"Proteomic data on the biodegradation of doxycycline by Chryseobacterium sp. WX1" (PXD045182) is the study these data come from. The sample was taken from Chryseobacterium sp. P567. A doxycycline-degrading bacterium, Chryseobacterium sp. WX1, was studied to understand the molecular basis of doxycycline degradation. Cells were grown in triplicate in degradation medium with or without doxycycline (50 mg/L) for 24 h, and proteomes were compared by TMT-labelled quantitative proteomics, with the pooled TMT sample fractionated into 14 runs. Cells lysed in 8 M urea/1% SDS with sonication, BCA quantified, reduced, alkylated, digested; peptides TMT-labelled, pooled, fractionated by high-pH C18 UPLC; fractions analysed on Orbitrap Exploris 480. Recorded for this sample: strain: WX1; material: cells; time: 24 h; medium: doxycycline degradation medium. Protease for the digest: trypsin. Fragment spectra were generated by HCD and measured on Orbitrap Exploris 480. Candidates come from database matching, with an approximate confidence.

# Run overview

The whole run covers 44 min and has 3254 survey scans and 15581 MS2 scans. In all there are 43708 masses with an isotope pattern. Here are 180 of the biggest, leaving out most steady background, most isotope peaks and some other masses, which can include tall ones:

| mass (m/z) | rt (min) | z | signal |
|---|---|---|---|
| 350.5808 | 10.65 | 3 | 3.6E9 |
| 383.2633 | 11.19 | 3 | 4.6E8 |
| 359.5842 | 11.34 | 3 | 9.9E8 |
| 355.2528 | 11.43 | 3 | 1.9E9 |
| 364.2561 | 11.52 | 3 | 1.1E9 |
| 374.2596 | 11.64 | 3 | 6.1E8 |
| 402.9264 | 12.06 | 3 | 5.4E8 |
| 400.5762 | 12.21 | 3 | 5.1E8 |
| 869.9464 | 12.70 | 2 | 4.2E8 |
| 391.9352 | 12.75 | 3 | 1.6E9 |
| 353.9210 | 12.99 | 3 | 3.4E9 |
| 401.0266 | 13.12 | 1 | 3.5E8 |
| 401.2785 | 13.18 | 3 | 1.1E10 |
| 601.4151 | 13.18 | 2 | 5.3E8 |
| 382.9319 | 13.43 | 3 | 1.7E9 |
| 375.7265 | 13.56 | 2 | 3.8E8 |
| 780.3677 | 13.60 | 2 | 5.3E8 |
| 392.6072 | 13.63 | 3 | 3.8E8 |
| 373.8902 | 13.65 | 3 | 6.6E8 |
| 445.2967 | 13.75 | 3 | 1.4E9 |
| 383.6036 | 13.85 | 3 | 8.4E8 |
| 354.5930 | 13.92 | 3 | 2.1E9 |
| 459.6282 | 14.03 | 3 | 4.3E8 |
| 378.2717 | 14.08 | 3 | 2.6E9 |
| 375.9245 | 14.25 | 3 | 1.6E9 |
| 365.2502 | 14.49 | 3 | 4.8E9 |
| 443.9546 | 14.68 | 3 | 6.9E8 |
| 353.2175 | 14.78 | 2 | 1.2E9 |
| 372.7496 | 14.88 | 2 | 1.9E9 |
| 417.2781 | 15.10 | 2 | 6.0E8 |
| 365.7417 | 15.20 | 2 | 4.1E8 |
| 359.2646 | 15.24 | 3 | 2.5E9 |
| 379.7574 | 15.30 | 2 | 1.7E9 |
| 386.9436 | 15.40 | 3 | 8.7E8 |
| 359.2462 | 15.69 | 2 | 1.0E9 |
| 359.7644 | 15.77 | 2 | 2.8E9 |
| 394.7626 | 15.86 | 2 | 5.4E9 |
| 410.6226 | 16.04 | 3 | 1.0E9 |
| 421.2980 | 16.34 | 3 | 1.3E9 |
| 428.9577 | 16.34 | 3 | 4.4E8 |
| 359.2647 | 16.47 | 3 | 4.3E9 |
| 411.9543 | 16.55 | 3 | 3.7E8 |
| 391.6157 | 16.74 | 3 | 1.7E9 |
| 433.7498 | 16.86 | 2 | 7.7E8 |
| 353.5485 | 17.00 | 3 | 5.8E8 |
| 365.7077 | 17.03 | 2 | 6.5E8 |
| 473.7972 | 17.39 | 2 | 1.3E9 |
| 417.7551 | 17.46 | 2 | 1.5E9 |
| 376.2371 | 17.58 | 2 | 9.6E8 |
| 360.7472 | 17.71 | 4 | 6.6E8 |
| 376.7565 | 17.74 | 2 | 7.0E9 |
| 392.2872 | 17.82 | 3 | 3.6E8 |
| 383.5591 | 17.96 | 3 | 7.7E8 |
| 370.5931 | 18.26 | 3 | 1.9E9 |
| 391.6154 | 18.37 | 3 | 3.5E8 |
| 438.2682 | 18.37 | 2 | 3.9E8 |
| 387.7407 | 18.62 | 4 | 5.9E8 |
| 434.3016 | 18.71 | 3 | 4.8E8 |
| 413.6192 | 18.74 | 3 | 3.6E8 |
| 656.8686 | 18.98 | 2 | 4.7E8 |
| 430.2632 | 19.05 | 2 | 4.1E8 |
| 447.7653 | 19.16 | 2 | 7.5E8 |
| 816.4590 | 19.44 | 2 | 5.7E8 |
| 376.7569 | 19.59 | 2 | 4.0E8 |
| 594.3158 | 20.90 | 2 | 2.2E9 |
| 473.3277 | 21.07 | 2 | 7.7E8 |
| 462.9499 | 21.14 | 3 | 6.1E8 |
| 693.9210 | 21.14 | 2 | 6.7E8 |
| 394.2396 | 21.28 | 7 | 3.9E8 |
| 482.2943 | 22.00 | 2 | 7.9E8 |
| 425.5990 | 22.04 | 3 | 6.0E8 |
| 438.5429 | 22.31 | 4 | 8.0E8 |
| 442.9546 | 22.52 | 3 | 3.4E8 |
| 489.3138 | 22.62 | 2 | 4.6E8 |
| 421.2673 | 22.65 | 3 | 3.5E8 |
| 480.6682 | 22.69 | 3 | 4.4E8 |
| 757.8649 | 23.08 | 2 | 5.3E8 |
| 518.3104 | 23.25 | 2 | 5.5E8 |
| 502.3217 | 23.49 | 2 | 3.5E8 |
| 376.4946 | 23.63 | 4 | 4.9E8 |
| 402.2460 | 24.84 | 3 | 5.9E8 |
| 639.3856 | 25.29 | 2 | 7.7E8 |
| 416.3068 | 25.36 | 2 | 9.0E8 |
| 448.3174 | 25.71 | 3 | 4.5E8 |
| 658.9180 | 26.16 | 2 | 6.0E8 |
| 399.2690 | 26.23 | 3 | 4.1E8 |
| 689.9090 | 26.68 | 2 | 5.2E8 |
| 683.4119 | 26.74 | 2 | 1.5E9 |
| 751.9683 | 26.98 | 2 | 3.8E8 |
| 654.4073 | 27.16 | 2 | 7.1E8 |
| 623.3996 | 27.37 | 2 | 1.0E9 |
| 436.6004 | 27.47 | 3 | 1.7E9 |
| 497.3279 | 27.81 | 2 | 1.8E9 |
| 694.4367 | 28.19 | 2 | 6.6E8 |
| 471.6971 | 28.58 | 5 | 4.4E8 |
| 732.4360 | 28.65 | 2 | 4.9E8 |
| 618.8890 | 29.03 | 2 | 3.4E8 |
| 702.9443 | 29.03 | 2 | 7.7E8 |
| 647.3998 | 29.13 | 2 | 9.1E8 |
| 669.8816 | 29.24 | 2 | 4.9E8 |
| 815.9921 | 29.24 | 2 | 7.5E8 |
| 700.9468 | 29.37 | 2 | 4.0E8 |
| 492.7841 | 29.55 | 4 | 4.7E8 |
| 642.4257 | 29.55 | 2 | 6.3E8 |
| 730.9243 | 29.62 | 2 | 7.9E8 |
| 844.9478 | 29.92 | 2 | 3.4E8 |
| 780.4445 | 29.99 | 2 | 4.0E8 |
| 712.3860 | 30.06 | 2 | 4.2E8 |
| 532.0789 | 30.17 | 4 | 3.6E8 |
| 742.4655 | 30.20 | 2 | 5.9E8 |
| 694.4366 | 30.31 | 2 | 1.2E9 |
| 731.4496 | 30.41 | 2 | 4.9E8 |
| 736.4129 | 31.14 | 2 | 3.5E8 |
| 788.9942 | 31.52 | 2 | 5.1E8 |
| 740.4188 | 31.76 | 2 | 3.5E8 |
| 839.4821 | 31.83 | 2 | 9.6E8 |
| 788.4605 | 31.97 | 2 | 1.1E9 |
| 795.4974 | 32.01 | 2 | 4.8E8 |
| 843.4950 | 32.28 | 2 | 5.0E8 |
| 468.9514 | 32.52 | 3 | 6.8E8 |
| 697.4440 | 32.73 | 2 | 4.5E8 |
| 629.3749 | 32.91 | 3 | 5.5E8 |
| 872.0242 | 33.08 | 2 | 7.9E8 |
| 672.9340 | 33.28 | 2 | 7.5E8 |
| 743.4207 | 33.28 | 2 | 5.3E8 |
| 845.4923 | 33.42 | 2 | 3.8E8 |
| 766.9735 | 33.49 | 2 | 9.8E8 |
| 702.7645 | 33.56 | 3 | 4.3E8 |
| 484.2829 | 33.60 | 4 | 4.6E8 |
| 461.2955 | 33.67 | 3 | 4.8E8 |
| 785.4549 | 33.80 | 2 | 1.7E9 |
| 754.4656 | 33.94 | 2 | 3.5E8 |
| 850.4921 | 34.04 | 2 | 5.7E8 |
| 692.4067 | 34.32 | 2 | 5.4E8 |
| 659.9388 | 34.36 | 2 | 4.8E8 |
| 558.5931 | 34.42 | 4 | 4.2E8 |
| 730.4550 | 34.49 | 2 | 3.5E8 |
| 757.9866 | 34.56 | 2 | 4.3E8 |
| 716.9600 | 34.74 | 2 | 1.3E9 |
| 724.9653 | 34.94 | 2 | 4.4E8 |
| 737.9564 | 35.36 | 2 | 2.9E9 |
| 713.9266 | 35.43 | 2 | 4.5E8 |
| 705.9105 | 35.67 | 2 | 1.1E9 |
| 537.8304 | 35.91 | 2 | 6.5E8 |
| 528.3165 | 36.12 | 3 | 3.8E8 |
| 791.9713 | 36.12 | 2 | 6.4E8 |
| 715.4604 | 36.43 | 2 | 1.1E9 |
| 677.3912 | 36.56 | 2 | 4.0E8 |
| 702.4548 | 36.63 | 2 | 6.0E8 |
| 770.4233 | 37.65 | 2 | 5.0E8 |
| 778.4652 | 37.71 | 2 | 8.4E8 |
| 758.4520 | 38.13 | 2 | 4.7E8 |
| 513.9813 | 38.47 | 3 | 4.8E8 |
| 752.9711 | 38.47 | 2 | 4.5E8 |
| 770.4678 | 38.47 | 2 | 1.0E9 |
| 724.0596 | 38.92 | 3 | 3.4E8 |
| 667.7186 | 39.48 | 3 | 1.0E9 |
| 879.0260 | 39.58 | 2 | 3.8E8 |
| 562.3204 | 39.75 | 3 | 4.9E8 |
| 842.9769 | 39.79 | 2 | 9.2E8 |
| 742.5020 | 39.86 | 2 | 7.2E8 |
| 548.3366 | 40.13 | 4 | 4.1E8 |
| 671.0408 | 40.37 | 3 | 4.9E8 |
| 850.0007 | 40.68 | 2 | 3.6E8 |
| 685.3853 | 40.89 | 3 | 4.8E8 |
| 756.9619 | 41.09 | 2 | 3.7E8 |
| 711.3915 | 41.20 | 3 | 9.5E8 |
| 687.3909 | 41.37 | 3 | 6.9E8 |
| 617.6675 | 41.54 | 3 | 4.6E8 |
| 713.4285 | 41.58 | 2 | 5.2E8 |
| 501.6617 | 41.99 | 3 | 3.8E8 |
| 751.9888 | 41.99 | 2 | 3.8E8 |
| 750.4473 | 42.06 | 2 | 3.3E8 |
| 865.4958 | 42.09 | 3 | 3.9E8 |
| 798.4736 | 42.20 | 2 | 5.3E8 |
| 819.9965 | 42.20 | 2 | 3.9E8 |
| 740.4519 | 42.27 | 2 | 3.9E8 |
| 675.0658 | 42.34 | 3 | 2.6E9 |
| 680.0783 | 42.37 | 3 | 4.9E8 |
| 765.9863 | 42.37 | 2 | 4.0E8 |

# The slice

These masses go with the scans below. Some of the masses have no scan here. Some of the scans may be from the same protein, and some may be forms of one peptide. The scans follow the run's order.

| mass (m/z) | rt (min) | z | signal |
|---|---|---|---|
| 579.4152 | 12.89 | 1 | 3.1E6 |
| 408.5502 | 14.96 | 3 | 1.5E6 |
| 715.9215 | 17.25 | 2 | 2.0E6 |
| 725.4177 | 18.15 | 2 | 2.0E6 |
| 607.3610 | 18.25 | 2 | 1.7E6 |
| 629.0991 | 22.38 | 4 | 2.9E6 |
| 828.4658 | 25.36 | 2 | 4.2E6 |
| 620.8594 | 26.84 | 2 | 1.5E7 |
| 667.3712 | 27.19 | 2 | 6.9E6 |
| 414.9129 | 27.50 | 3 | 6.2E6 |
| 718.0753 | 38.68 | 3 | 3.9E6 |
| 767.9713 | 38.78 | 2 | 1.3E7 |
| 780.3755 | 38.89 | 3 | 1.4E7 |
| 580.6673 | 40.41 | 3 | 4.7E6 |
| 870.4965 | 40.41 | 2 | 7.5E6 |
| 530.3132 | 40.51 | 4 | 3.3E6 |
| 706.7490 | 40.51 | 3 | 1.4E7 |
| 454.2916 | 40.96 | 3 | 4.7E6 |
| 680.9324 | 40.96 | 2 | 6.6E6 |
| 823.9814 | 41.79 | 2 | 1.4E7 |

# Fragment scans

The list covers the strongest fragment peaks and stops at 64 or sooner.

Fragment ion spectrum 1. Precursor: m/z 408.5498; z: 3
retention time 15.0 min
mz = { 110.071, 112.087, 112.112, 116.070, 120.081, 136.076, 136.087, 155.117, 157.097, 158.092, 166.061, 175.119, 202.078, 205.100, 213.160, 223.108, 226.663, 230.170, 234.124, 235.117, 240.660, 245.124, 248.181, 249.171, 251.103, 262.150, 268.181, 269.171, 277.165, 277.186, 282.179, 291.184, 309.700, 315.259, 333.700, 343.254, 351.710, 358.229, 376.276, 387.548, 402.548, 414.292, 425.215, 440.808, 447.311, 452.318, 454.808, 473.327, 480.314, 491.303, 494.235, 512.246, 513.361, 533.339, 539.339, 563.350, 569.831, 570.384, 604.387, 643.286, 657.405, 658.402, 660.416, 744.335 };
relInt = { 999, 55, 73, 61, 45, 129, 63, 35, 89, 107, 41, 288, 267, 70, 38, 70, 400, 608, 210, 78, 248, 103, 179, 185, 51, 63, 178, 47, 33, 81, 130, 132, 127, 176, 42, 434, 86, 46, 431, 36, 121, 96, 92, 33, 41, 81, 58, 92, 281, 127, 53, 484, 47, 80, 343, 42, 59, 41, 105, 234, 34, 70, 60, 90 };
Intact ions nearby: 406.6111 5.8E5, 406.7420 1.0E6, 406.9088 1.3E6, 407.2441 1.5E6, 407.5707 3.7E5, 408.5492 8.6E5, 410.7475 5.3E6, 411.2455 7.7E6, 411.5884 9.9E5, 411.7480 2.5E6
Top candidate: (tmt)-LHTMSYSR
Confidence in the match: probable, 95%
From: YdcF family protein (EG352_03370, A0AAD0YQB4, Chryseobacterium indologenes)
Fragment matches:
175.12: y1
262.15: y2
425.22: y3
512.25: y4
643.29: y5
744.34: y6
343.25: b1
480.31: b2
240.66: b2++
291.18: b3++
158.09: y1-NH3
245.12: y2-NH3
494.24: y4-H2O
563.35: b3-H2O
282.18: b3-H2O++
315.26: a1
452.32: a2
402.55: p-H2O+++
223.11: SY-CO internal
251.10: SY internal
110.07: immonium H
112.09: immonium R-NH3
136.08: immonium Y
230.17: intact tag

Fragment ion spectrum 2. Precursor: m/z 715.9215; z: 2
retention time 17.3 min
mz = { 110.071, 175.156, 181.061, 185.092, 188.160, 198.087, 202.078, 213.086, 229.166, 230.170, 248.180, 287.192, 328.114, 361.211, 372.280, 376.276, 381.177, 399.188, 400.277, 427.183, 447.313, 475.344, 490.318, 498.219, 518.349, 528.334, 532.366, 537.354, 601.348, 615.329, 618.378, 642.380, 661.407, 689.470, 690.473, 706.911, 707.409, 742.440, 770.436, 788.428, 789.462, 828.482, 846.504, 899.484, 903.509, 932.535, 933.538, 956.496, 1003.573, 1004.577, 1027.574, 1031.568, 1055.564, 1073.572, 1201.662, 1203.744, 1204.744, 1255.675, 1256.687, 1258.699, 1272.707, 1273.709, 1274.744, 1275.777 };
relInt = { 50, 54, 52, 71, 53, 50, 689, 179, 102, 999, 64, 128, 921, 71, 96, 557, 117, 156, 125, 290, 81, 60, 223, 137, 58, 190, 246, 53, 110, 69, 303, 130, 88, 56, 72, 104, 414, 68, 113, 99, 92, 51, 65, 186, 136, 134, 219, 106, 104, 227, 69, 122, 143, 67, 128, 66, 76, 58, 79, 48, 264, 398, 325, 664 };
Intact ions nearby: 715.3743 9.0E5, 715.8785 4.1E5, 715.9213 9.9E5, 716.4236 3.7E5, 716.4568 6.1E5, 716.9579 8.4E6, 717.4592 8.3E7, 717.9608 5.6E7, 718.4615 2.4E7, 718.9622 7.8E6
Top candidate: (tmt)-GLQNQEGVK(tmt)
Confidence in the match: secure, 99%
From: TonB family protein (EU348_01930, A0A411DI79, Chryseobacterium indologenes)
Fragment matches:
376.28: y1
475.34: y2
532.37: y3
661.41: y4
789.46: y5
903.51: y6
1031.57: y7
287.19: b1
400.28: b2
528.33: b3
642.38: b4
770.44: b5
899.48: b6
956.50: b7
1055.56: b8
372.28: a2
742.44: a5
1027.57: a8
706.91: p-H2O++
707.41: p-NH3++
230.17: intact tag

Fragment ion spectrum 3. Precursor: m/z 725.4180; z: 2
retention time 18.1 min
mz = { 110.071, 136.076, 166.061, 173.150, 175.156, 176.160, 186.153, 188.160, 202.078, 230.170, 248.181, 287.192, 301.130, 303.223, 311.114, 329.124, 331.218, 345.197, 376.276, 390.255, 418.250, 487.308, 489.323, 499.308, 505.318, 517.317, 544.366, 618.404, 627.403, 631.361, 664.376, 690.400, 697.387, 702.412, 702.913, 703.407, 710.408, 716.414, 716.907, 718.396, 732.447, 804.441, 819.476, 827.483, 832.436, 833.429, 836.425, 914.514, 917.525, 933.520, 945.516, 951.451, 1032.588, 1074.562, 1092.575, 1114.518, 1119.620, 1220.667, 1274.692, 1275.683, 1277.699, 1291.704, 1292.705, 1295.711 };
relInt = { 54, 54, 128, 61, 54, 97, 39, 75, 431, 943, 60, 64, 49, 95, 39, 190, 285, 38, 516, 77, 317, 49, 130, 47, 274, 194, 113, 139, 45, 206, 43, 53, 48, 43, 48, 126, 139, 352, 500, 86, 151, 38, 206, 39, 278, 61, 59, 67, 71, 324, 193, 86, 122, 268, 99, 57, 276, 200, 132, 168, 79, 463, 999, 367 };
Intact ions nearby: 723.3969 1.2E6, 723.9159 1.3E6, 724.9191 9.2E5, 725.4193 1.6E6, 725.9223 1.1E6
Top candidate: (tmt)-TSVNSNIEK(tmt)
Confidence in the match: secure, 99%
From: Porin (EU348_11815, A0A411DN87, Chryseobacterium indologenes)
Fragment matches:
376.28: y1
505.32: y2
618.40: y3
732.45: y4
819.48: y5
933.52: y6
1032.59: y7
1119.62: y8
331.22: b1
418.25: b2
517.32: b3
631.36: b4
718.40: b5
832.44: b6
945.52: b7
1074.56: b8
487.31: y2-H2O
499.31: b3-H2O
303.22: a1
390.26: a2
489.32: a3
690.40: a5
804.44: a6
917.53: a7
716.41: p-H2O++
716.91: p-NH3++
230.17: intact tag

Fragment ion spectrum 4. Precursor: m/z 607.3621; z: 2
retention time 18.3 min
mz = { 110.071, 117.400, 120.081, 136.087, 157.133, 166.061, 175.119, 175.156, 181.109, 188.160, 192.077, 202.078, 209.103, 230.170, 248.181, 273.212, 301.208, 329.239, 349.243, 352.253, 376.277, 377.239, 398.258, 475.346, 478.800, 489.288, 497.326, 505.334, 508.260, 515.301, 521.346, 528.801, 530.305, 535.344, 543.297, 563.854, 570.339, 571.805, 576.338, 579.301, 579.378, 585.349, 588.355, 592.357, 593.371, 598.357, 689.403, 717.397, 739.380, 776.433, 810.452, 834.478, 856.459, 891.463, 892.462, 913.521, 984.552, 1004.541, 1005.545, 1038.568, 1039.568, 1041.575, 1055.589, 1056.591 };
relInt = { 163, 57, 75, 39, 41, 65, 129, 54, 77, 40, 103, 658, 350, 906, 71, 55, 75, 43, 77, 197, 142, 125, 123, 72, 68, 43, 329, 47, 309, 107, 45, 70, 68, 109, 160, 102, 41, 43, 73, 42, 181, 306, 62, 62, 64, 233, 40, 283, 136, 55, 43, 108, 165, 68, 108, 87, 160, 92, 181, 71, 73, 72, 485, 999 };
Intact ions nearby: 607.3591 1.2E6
Top candidate: (tmt)-ASTVEVK(tmt) and a sodium ion in place of a proton (+21.982 Da), position not fixed by the fragments
Confidence in the match: uncertain, 40%
From: TonB family protein (EU348_01930, A0A411DI79, Chryseobacterium indologenes), if the peptide is right
Fragment matches:
376.28: y1
475.35: y2
913.52: y6
301.21: b1
489.29: b3
588.36: b4
739.38: b5
273.21: a1
598.36: p-H2O++
230.17: intact tag

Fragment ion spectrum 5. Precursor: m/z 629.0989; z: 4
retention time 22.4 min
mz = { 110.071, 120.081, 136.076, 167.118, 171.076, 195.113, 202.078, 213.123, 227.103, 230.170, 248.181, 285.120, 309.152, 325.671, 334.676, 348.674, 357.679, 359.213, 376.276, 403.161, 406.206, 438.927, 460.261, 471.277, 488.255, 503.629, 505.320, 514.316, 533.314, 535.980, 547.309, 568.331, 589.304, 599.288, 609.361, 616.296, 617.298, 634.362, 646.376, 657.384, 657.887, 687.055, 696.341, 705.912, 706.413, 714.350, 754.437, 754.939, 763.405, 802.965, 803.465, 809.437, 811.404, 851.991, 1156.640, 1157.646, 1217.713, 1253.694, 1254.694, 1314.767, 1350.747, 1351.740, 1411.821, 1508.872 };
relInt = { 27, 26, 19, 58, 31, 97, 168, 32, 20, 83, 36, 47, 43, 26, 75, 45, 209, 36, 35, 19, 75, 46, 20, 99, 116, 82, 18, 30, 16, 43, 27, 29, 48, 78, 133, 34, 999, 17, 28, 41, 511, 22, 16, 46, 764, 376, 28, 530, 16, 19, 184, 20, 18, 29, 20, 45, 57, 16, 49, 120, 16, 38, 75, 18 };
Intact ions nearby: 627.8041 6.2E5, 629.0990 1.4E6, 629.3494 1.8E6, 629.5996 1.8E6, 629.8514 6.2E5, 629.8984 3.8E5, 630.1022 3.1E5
Top candidate: (tmt)-EEEPPPPPPPPK(tmt)EEEK(tmt)
Confidence in the match: secure, 99%
From: TonB family protein (EU348_01930, A0A411DI79, Chryseobacterium indologenes)
Fragment matches:
376.28: y1
505.32: y2
634.36: y3
763.41: y4
1217.71: y6
609.36: y6++
1314.77: y7
657.89: y7++
438.93: y7+++
1411.82: y8
706.41: y8++
471.28: y8+++
1508.87: y9
754.94: y9++
503.63: y9+++
803.47: y10++
535.98: y10+++
851.99: y11++
568.33: y11+++
359.21: b1
488.26: b2
617.30: b3
714.35: b4
811.40: b5
599.29: b3-H2O
696.34: b4-H2O
460.26: a2
589.30: a3
167.12: PP-CO internal
195.11: PP internal
227.10: EP internal
230.17: intact tag

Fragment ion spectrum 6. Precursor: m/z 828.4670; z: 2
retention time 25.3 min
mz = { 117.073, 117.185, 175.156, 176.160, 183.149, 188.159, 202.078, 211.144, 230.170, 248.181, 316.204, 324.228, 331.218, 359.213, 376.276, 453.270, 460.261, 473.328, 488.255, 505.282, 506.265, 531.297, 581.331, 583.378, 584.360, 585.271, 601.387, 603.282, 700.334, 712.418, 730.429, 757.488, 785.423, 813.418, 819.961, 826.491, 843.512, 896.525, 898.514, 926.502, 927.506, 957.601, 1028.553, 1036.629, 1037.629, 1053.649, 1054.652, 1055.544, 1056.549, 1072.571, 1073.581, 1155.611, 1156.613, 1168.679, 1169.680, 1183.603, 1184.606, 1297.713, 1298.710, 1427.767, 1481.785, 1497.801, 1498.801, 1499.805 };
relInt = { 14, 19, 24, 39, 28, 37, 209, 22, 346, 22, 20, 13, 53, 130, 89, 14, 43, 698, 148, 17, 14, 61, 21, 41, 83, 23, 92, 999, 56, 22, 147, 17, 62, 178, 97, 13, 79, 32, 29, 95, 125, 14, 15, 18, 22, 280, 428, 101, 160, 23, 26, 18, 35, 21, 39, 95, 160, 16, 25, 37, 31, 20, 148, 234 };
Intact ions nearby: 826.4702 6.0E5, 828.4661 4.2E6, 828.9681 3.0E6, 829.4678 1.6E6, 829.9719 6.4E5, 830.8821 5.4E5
Top candidate: (tmt)-EEDPIIEQPK(tmt)
Confidence in the match: secure, 99%
From: TonB family protein (EU348_01930, A0A411DI79, Chryseobacterium indologenes)
Fragment matches:
376.28: y1
473.33: y2
601.39: y3
730.43: y4
843.51: y5
1053.65: y7
1168.68: y8
1297.71: y9
359.21: b1
488.26: b2
603.28: b3
700.33: b4
813.42: b5
926.50: b6
1055.54: b7
1183.60: b8
583.38: y3-H2O
584.36: y3-NH3
712.42: y4-H2O
826.49: y5-NH3
1036.63: y7-NH3
585.27: b3-H2O
331.22: a1
460.26: a2
785.42: a5
1155.61: a8
183.15: PI-CO internal
211.14: PI internal
324.23: PII internal
453.27: PIIE internal
581.33: PIIEQ internal
230.17: intact tag
1037.63: y7-NH3 13C
1298.71: y9 13C

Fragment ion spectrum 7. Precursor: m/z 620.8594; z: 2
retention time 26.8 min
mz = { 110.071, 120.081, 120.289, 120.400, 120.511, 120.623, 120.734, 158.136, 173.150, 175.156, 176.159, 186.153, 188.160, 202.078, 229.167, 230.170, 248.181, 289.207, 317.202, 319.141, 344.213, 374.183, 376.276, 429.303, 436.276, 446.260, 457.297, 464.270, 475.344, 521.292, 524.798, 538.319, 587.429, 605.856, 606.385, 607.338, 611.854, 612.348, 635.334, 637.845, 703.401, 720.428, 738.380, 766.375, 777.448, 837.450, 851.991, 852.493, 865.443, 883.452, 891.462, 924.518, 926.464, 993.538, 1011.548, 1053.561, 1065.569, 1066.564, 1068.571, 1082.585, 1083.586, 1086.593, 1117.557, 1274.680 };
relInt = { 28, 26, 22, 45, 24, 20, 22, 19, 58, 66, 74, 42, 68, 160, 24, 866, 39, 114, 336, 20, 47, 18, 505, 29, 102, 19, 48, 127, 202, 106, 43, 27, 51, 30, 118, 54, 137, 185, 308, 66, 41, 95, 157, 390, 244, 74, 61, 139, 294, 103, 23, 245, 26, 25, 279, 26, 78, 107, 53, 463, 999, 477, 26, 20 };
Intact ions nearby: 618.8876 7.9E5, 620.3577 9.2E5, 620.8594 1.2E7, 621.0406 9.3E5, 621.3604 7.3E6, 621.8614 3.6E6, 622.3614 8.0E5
Top candidate: (tmt)-SFGNMVK(tmt)
Confidence in the match: probable, 95%
From: Putative cysteine ligase BshC (bshC, A0A411DR47, Chryseobacterium indologenes)
Fragment matches:
376.28: y1
475.34: y2
606.39: y3
720.43: y4
777.45: y5
924.52: y6
317.20: b1
464.27: b2
521.29: b3
635.33: b4
766.38: b5
865.44: b6
703.40: y4-NH3
446.26: b2-H2O
289.21: a1
436.28: a2
607.34: a4
738.38: a5
837.45: a6
611.85: p-H2O++
612.35: p-NH3++
319.14: FGN internal
120.08: immonium F
230.17: intact tag

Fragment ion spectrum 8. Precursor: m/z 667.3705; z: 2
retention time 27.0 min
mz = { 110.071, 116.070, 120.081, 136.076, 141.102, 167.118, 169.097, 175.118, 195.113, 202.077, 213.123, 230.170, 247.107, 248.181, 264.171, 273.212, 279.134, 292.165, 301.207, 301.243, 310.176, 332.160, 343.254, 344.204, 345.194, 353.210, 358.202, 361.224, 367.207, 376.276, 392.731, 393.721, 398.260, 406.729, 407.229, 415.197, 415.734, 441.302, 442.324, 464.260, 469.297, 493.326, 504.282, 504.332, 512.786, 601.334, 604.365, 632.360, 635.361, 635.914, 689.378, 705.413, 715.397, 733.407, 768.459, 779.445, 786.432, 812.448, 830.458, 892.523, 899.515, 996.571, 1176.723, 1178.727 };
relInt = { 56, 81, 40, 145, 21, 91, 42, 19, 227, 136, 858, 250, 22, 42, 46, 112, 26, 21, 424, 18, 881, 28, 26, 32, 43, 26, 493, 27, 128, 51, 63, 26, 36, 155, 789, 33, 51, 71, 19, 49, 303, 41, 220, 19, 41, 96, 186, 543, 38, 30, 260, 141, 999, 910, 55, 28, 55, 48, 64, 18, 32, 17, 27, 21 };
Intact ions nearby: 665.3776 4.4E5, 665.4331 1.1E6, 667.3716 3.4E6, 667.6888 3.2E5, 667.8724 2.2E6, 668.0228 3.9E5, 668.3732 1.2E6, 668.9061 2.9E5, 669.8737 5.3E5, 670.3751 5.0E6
Top candidate: (tmt)-APAYTPPPPPP
Confidence in the match: secure, 99%
From: TonB family protein (EU348_01930, A0A411DI79, Chryseobacterium indologenes)
Fragment matches:
116.07: y1
213.12: y2
310.18: y3
407.23: y4
504.28: y5
601.33: y6
301.21: b1
398.26: b2
469.30: b3
632.36: b4
733.41: b5
830.46: b6
195.11: y2-H2O
292.17: y3-H2O
715.40: b5-H2O
812.45: b6-H2O
273.21: a1
441.30: a3
604.37: a4
705.41: a5
141.10: PA-CO internal
169.10: PA internal
332.16: PAY internal
136.08: immonium Y
230.17: intact tag

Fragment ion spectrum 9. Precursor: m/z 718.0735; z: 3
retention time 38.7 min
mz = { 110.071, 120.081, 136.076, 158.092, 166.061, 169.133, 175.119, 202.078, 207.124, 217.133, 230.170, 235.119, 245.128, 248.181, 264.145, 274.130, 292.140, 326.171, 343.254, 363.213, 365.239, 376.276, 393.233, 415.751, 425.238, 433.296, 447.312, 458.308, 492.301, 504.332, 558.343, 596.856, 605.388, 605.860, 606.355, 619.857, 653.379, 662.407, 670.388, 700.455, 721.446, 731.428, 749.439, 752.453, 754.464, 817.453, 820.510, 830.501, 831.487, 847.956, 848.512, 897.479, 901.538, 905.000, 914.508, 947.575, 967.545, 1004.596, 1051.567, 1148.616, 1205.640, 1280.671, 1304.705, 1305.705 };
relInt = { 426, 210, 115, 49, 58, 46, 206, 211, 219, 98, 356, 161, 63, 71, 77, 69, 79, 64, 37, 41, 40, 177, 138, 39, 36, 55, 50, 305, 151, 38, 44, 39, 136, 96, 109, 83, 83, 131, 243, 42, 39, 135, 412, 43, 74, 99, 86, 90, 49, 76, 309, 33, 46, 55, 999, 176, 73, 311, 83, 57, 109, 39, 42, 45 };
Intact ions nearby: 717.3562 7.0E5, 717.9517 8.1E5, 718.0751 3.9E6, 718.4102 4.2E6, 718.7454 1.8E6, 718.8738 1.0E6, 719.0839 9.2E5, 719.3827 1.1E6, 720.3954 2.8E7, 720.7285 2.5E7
Top candidate: (tmt)-YVIGSVVGPHPFPDLVAR
Confidence in the match: secure, 99%
From: Tryptophan synthase beta chain (trpB, A0A411DLQ0, Chryseobacterium indologenes)
Fragment matches:
175.12: y1
458.31: y4
670.39: y6
817.45: y7
914.51: y8
1051.57: y9
1148.62: y10
1205.64: y11
1304.71: y12
393.23: b1
492.30: b2
605.39: b3
662.41: b4
749.44: b5
848.51: b6
947.58: b7
1004.60: b8
619.86: b10++
847.96: b14++
158.09: y1-NH3
897.48: y8-NH3
731.43: b5-H2O
830.50: b6-H2O
365.24: a1
721.45: a5
820.51: a6
207.12: PH-CO internal
217.13: PF-CO internal
235.12: PH internal
245.13: PF internal
292.14: GPH internal
326.17: PDL internal
425.24: PDLV internal
110.07: immonium H
120.08: immonium F
136.08: immonium Y
230.17: intact tag
1305.71: y12 13C

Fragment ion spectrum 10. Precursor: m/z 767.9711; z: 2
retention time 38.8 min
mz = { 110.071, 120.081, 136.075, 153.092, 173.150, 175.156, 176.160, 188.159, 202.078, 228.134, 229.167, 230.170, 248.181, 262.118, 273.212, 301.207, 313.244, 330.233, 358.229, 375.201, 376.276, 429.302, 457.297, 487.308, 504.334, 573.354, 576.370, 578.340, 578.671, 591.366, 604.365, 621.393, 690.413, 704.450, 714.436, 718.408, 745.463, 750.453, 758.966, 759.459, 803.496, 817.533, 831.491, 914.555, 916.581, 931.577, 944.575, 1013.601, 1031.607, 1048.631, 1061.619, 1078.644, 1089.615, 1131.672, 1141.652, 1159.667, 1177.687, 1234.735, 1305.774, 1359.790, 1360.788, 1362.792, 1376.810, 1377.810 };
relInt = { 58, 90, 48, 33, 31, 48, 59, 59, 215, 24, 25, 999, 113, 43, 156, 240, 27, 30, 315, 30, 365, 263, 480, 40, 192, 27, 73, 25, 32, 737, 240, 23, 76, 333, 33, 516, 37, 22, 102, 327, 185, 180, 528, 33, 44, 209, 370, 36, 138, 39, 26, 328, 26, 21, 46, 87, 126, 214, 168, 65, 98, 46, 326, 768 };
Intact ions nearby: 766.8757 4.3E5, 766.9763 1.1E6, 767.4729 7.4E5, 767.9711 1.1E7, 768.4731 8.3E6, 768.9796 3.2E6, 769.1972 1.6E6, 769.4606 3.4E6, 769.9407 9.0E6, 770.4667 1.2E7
Top candidate: (tmt)-AGVFNLISQK(tmt)
Confidence in the match: secure, 99%
From: Methyltransferase (EG352_04270, A0A5R9PTZ7, Chryseobacterium indologenes)
Fragment matches:
376.28: y1
504.33: y2
591.37: y3
704.45: y4
817.53: y5
931.58: y6
1078.64: y7
1234.74: y9
301.21: b1
358.23: b2
457.30: b3
604.37: b4
718.41: b5
831.49: b6
944.58: b7
1031.61: b8
1159.67: b9
487.31: y2-NH3
573.35: y3-H2O
914.56: y6-NH3
1061.62: y7-NH3
1013.60: b8-H2O
1141.65: b9-H2O
273.21: a1
330.23: a2
429.30: a3
576.37: a4
690.41: a5
803.50: a6
916.58: a7
1131.67: a9
758.97: p-H2O++
759.46: p-NH3++
228.13: NL internal
262.12: FN internal
375.20: FNL internal
120.08: immonium F
230.17: intact tag

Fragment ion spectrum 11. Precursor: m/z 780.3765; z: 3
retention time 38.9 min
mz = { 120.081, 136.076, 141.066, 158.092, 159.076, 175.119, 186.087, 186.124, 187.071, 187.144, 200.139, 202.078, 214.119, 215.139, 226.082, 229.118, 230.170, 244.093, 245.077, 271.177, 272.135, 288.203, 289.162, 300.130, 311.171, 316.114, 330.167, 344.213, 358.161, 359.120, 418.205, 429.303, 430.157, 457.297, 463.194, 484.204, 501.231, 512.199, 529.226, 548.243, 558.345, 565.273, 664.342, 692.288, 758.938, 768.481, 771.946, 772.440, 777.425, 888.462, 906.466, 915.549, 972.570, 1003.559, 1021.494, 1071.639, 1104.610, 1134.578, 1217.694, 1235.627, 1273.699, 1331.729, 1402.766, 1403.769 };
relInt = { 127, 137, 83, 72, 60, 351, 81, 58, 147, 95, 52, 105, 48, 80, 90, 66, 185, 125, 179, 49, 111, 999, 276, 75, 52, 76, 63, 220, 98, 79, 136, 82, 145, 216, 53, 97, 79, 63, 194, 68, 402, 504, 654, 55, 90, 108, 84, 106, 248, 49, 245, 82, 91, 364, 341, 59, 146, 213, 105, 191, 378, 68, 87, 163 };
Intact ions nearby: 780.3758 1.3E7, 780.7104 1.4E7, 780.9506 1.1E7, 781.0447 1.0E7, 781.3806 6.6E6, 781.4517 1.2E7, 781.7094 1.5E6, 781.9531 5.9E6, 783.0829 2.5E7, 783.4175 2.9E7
Top candidate: ADENVYGQNLTLDEIVFENR
Confidence in the match: secure, 99%
From: TonB family protein (EU348_01930, A0A411DI79, Chryseobacterium indologenes)
Fragment matches:
175.12: y1
289.16: y2
418.21: y3
565.27: y4
664.34: y5
777.43: y6
906.47: y7
1021.49: y8
1134.58: y9
1235.63: y10
187.07: b2
316.11: b3
430.16: b4
529.23: b5
692.29: b6
158.09: y1-NH3
272.14: y2-NH3
548.24: y4-NH3
888.46: y7-H2O
512.20: b5-NH3
159.08: a2
501.23: a5
186.09: GQ internal
186.12: NV-CO internal
187.14: LT-CO internal
214.12: NV internal
215.14: LT internal
226.08: EN-H2O internal
229.12: LD internal
244.09: EN internal
245.08: DE internal
300.13: GQN internal
330.17: TLD internal
358.16: LDE internal
359.12: DEN internal
463.19: YGQN internal
120.08: immonium F
136.08: immonium Y

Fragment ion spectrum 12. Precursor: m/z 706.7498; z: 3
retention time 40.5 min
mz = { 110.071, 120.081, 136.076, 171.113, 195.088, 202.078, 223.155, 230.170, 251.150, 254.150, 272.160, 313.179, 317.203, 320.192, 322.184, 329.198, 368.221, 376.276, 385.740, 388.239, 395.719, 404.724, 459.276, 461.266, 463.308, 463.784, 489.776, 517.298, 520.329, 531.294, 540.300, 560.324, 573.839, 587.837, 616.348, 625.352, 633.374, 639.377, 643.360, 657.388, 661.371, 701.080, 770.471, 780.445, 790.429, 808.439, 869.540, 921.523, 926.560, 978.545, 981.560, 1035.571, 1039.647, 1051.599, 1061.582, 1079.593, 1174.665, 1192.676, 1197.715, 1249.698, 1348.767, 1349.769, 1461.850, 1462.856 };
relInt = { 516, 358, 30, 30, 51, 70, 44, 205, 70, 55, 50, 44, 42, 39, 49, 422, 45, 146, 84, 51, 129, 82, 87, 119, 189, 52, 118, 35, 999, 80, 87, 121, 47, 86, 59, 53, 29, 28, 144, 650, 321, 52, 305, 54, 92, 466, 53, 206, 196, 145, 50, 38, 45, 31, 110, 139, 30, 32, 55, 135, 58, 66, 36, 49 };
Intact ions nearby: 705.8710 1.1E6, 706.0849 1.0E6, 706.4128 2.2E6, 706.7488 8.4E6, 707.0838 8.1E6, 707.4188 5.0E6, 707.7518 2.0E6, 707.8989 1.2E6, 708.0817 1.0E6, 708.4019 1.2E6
Top candidate: (tmt)-SAATTFLGTLGVLHGSK(tmt)
Confidence in the match: secure, 99%
From: Tryptophan synthase beta chain (trpB, A0A411DLQ0, Chryseobacterium indologenes)
Fragment matches:
376.28: y1
463.31: y2
520.33: y3
657.39: y4
329.20: y4++
770.47: y5
385.74: y5++
869.54: y6
926.56: y7
463.78: y7++
1039.65: y8
1197.72: y10
317.20: b1
388.24: b2
459.28: b3
560.32: b4
661.37: b5
808.44: b6
921.52: b7
978.55: b8
1079.59: b9
1192.68: b10
1249.70: b11
1348.77: b12
1461.85: b13
223.16: y2-H2O++
639.38: y4-H2O
320.19: y4-H2O++
643.36: b5-H2O
790.43: b6-H2O
1061.58: b9-H2O
1174.67: b10-H2O
633.37: a5
780.45: a6
1051.60: a9
701.08: p-NH3+++
171.11: LG internal
195.09: HG internal
251.15: LH internal
254.15: LGT-H2O internal
272.16: LGT internal
110.07: immonium H
120.08: immonium F
230.17: intact tag
1349.77: b12 13C
1462.86: b13 13C

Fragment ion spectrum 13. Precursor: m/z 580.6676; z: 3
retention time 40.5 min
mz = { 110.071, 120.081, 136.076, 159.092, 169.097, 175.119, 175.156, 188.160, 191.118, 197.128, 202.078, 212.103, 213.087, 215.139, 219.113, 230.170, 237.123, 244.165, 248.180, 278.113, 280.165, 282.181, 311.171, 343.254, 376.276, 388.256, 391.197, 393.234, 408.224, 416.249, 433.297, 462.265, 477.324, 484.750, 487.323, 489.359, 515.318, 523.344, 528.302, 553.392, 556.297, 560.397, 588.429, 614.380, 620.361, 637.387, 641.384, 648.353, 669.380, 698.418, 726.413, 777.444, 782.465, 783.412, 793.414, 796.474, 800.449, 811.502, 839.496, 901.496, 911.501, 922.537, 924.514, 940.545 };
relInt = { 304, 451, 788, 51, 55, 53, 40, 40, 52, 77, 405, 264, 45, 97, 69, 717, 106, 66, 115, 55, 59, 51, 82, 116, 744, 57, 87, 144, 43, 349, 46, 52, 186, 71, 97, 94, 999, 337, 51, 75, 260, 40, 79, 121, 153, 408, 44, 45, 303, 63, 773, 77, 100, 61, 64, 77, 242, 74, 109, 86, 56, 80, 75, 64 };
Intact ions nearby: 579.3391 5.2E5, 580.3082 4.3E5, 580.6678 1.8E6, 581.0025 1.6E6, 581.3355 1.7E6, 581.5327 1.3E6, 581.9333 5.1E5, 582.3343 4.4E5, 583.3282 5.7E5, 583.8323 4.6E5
Top candidate: (tmt)-WVPNITYNFK(tmt)
Confidence in the match: secure, 99%
From: TonB-dependent receptor (EU348_07005, A0A411DKP0, Chryseobacterium indologenes)
Fragment matches:
376.28: y1
523.34: y2
637.39: y3
800.45: y4
901.50: y5
416.25: b1
515.32: b2
726.41: b4
839.50: b5
940.55: b6
620.36: y3-NH3
556.30: y7-NH3++
922.54: b6-H2O
388.26: a1
487.32: a2
698.42: a4
811.50: a5
197.13: VP internal
212.10: PN internal
215.14: IT internal
278.11: YN internal
311.17: VPN internal
120.08: immonium F
136.08: immonium Y
159.09: immonium W
230.17: intact tag

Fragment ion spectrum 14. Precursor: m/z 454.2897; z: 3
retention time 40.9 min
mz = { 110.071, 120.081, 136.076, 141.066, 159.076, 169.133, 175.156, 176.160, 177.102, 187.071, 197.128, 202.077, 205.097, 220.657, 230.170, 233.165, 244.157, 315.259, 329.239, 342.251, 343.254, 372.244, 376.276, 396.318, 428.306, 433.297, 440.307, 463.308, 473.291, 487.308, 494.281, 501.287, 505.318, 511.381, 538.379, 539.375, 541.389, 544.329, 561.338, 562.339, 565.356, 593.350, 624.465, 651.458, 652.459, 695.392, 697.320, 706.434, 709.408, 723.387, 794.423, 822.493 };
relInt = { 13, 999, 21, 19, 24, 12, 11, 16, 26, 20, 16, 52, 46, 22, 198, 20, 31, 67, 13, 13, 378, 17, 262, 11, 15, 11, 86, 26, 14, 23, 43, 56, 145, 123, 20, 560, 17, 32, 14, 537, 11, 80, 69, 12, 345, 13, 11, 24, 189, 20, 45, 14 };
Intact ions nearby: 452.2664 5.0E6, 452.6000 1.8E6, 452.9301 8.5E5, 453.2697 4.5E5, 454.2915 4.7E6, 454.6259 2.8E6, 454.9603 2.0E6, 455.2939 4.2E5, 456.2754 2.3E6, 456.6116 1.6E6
Top candidate: (tmt)-LPVLFGEK(tmt)
Confidence in the match: probable, 95%
From: TonB-dependent receptor (EU348_07005, A0A411DKP0, Chryseobacterium indologenes)
Fragment matches:
376.28: y1
505.32: y2
562.34: y3
709.41: y4
822.49: y5
343.25: b1
440.31: b2
539.38: b3
652.46: b4
487.31: y2-H2O
244.16: y2-H2O++
544.33: y3-H2O
315.26: a1
511.38: a3
624.47: a4
159.08: GE-CO internal
169.13: PV-CO internal
177.10: FG-CO internal
187.07: GE internal
197.13: PV internal
205.10: FG internal
120.08: immonium F
230.17: intact tag

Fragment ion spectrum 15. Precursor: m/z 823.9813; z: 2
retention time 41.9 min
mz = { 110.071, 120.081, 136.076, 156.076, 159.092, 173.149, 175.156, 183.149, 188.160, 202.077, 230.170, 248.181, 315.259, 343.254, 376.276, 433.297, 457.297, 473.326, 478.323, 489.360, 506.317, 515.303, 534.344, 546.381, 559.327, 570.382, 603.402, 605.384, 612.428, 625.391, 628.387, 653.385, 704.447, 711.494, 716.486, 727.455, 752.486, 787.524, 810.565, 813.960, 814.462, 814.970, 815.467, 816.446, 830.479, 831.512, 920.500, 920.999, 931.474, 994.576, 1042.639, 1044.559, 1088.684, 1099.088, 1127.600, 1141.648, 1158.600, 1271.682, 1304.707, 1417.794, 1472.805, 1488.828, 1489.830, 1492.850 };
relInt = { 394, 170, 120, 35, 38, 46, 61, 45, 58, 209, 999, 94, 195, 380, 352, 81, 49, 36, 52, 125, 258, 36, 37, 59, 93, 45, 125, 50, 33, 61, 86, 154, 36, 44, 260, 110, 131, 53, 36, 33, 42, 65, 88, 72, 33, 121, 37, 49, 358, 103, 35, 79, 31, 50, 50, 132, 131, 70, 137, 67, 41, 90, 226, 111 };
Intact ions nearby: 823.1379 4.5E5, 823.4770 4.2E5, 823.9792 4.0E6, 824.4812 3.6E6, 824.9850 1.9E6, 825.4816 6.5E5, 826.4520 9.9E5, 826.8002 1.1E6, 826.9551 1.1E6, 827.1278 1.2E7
Top candidate: (tmt)-LYFYDLNLK(tmt)
Confidence in the match: secure, 99%
From: TonB-dependent receptor (EU348_07005, A0A411DKP0, Chryseobacterium indologenes)
Fragment matches:
376.28: y1
489.36: y2
603.40: y3
716.49: y4
831.51: y5
994.58: y6
1141.65: y7
1304.71: y8
343.25: b1
506.32: b2
653.39: b3
816.45: b4
931.47: b5
1044.56: b6
1158.60: b7
1271.68: b8
315.26: a1
478.32: a2
625.39: a3
814.97: p-H2O++
815.47: p-NH3++
120.08: immonium F
136.08: immonium Y
230.17: intact tag

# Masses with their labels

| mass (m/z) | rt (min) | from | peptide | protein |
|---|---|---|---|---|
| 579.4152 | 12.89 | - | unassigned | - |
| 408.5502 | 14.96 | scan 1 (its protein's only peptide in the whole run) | (tmt)-LHTMSYSR | YdcF family protein (A0AAD0YQB4) (rests on one peptide) |
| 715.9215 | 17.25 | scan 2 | (tmt)-GLQNQEGVK(tmt) | TonB family protein (A0A411DI79) |
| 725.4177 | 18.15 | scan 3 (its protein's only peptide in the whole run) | (tmt)-TSVNSNIEK(tmt) | Porin (A0A411DN87) (rests on one peptide) |
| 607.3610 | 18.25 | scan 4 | (tmt)-ASTVEVK(tmt) + a sodium ion in place of a proton (+21.982 Da) (site open) (only a guess) | TonB family protein (A0A411DI79), if the peptide is right |
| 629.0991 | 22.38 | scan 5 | (tmt)-EEEPPPPPPPPK(tmt)EEEK(tmt) | TonB family protein (A0A411DI79) |
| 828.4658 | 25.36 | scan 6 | (tmt)-EEDPIIEQPK(tmt) | TonB family protein (A0A411DI79) |
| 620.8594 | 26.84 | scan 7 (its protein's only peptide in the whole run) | (tmt)-SFGNMVK(tmt) | bshC (rests on one peptide) |
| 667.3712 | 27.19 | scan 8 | (tmt)-APAYTPPPPPP | TonB family protein (A0A411DI79) |
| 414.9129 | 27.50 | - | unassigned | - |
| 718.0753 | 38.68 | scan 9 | (tmt)-YVIGSVVGPHPFPDLVAR | trpB |
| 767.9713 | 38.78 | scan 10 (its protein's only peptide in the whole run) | (tmt)-AGVFNLISQK(tmt) | Methyltransferase (A0A5R9PTZ7) (rests on one peptide) |
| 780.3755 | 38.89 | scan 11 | ADENVYGQNLTLDEIVFENR | TonB family protein (A0A411DI79) |
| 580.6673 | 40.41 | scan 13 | (tmt)-WVPNITYNFK(tmt) | TonB-dependent receptor (A0A411DKP0) |
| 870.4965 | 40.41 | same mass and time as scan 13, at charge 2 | (tmt)-WVPNITYNFK(tmt) | TonB-dependent receptor (A0A411DKP0) |
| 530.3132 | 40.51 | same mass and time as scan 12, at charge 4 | (tmt)-SAATTFLGTLGVLHGSK(tmt) | trpB |
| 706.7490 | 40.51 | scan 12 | (tmt)-SAATTFLGTLGVLHGSK(tmt) | trpB |
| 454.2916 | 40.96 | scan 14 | (tmt)-LPVLFGEK(tmt) | TonB-dependent receptor (A0A411DKP0) |
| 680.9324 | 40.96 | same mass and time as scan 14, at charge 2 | (tmt)-LPVLFGEK(tmt) | TonB-dependent receptor (A0A411DKP0) |
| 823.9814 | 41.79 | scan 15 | (tmt)-LYFYDLNLK(tmt) | TonB-dependent receptor (A0A411DKP0) |

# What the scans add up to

- Scans 2, 5, 6, 8 and 11: 5 peptides of TonB family protein (EU348_01930, A0A411DI79, Chryseobacterium indologenes). These scans cover residues 2-21, 82-107 and 140-159 of its 280 residues. Scan 4 may belong here too.
- Scans 9 and 12: 2 peptides of Tryptophan synthase beta chain (trpB, A0A411DLQ0, Chryseobacterium indologenes). These scans cover residues 189-206 and 271-287 of its 394 residues.
- Scans 13, 14 and 15: 3 peptides of TonB-dependent receptor (EU348_07005, A0A411DKP0, Chryseobacterium indologenes). These scans cover residues 144-151, 294-302 and 766-775 of its 776 residues.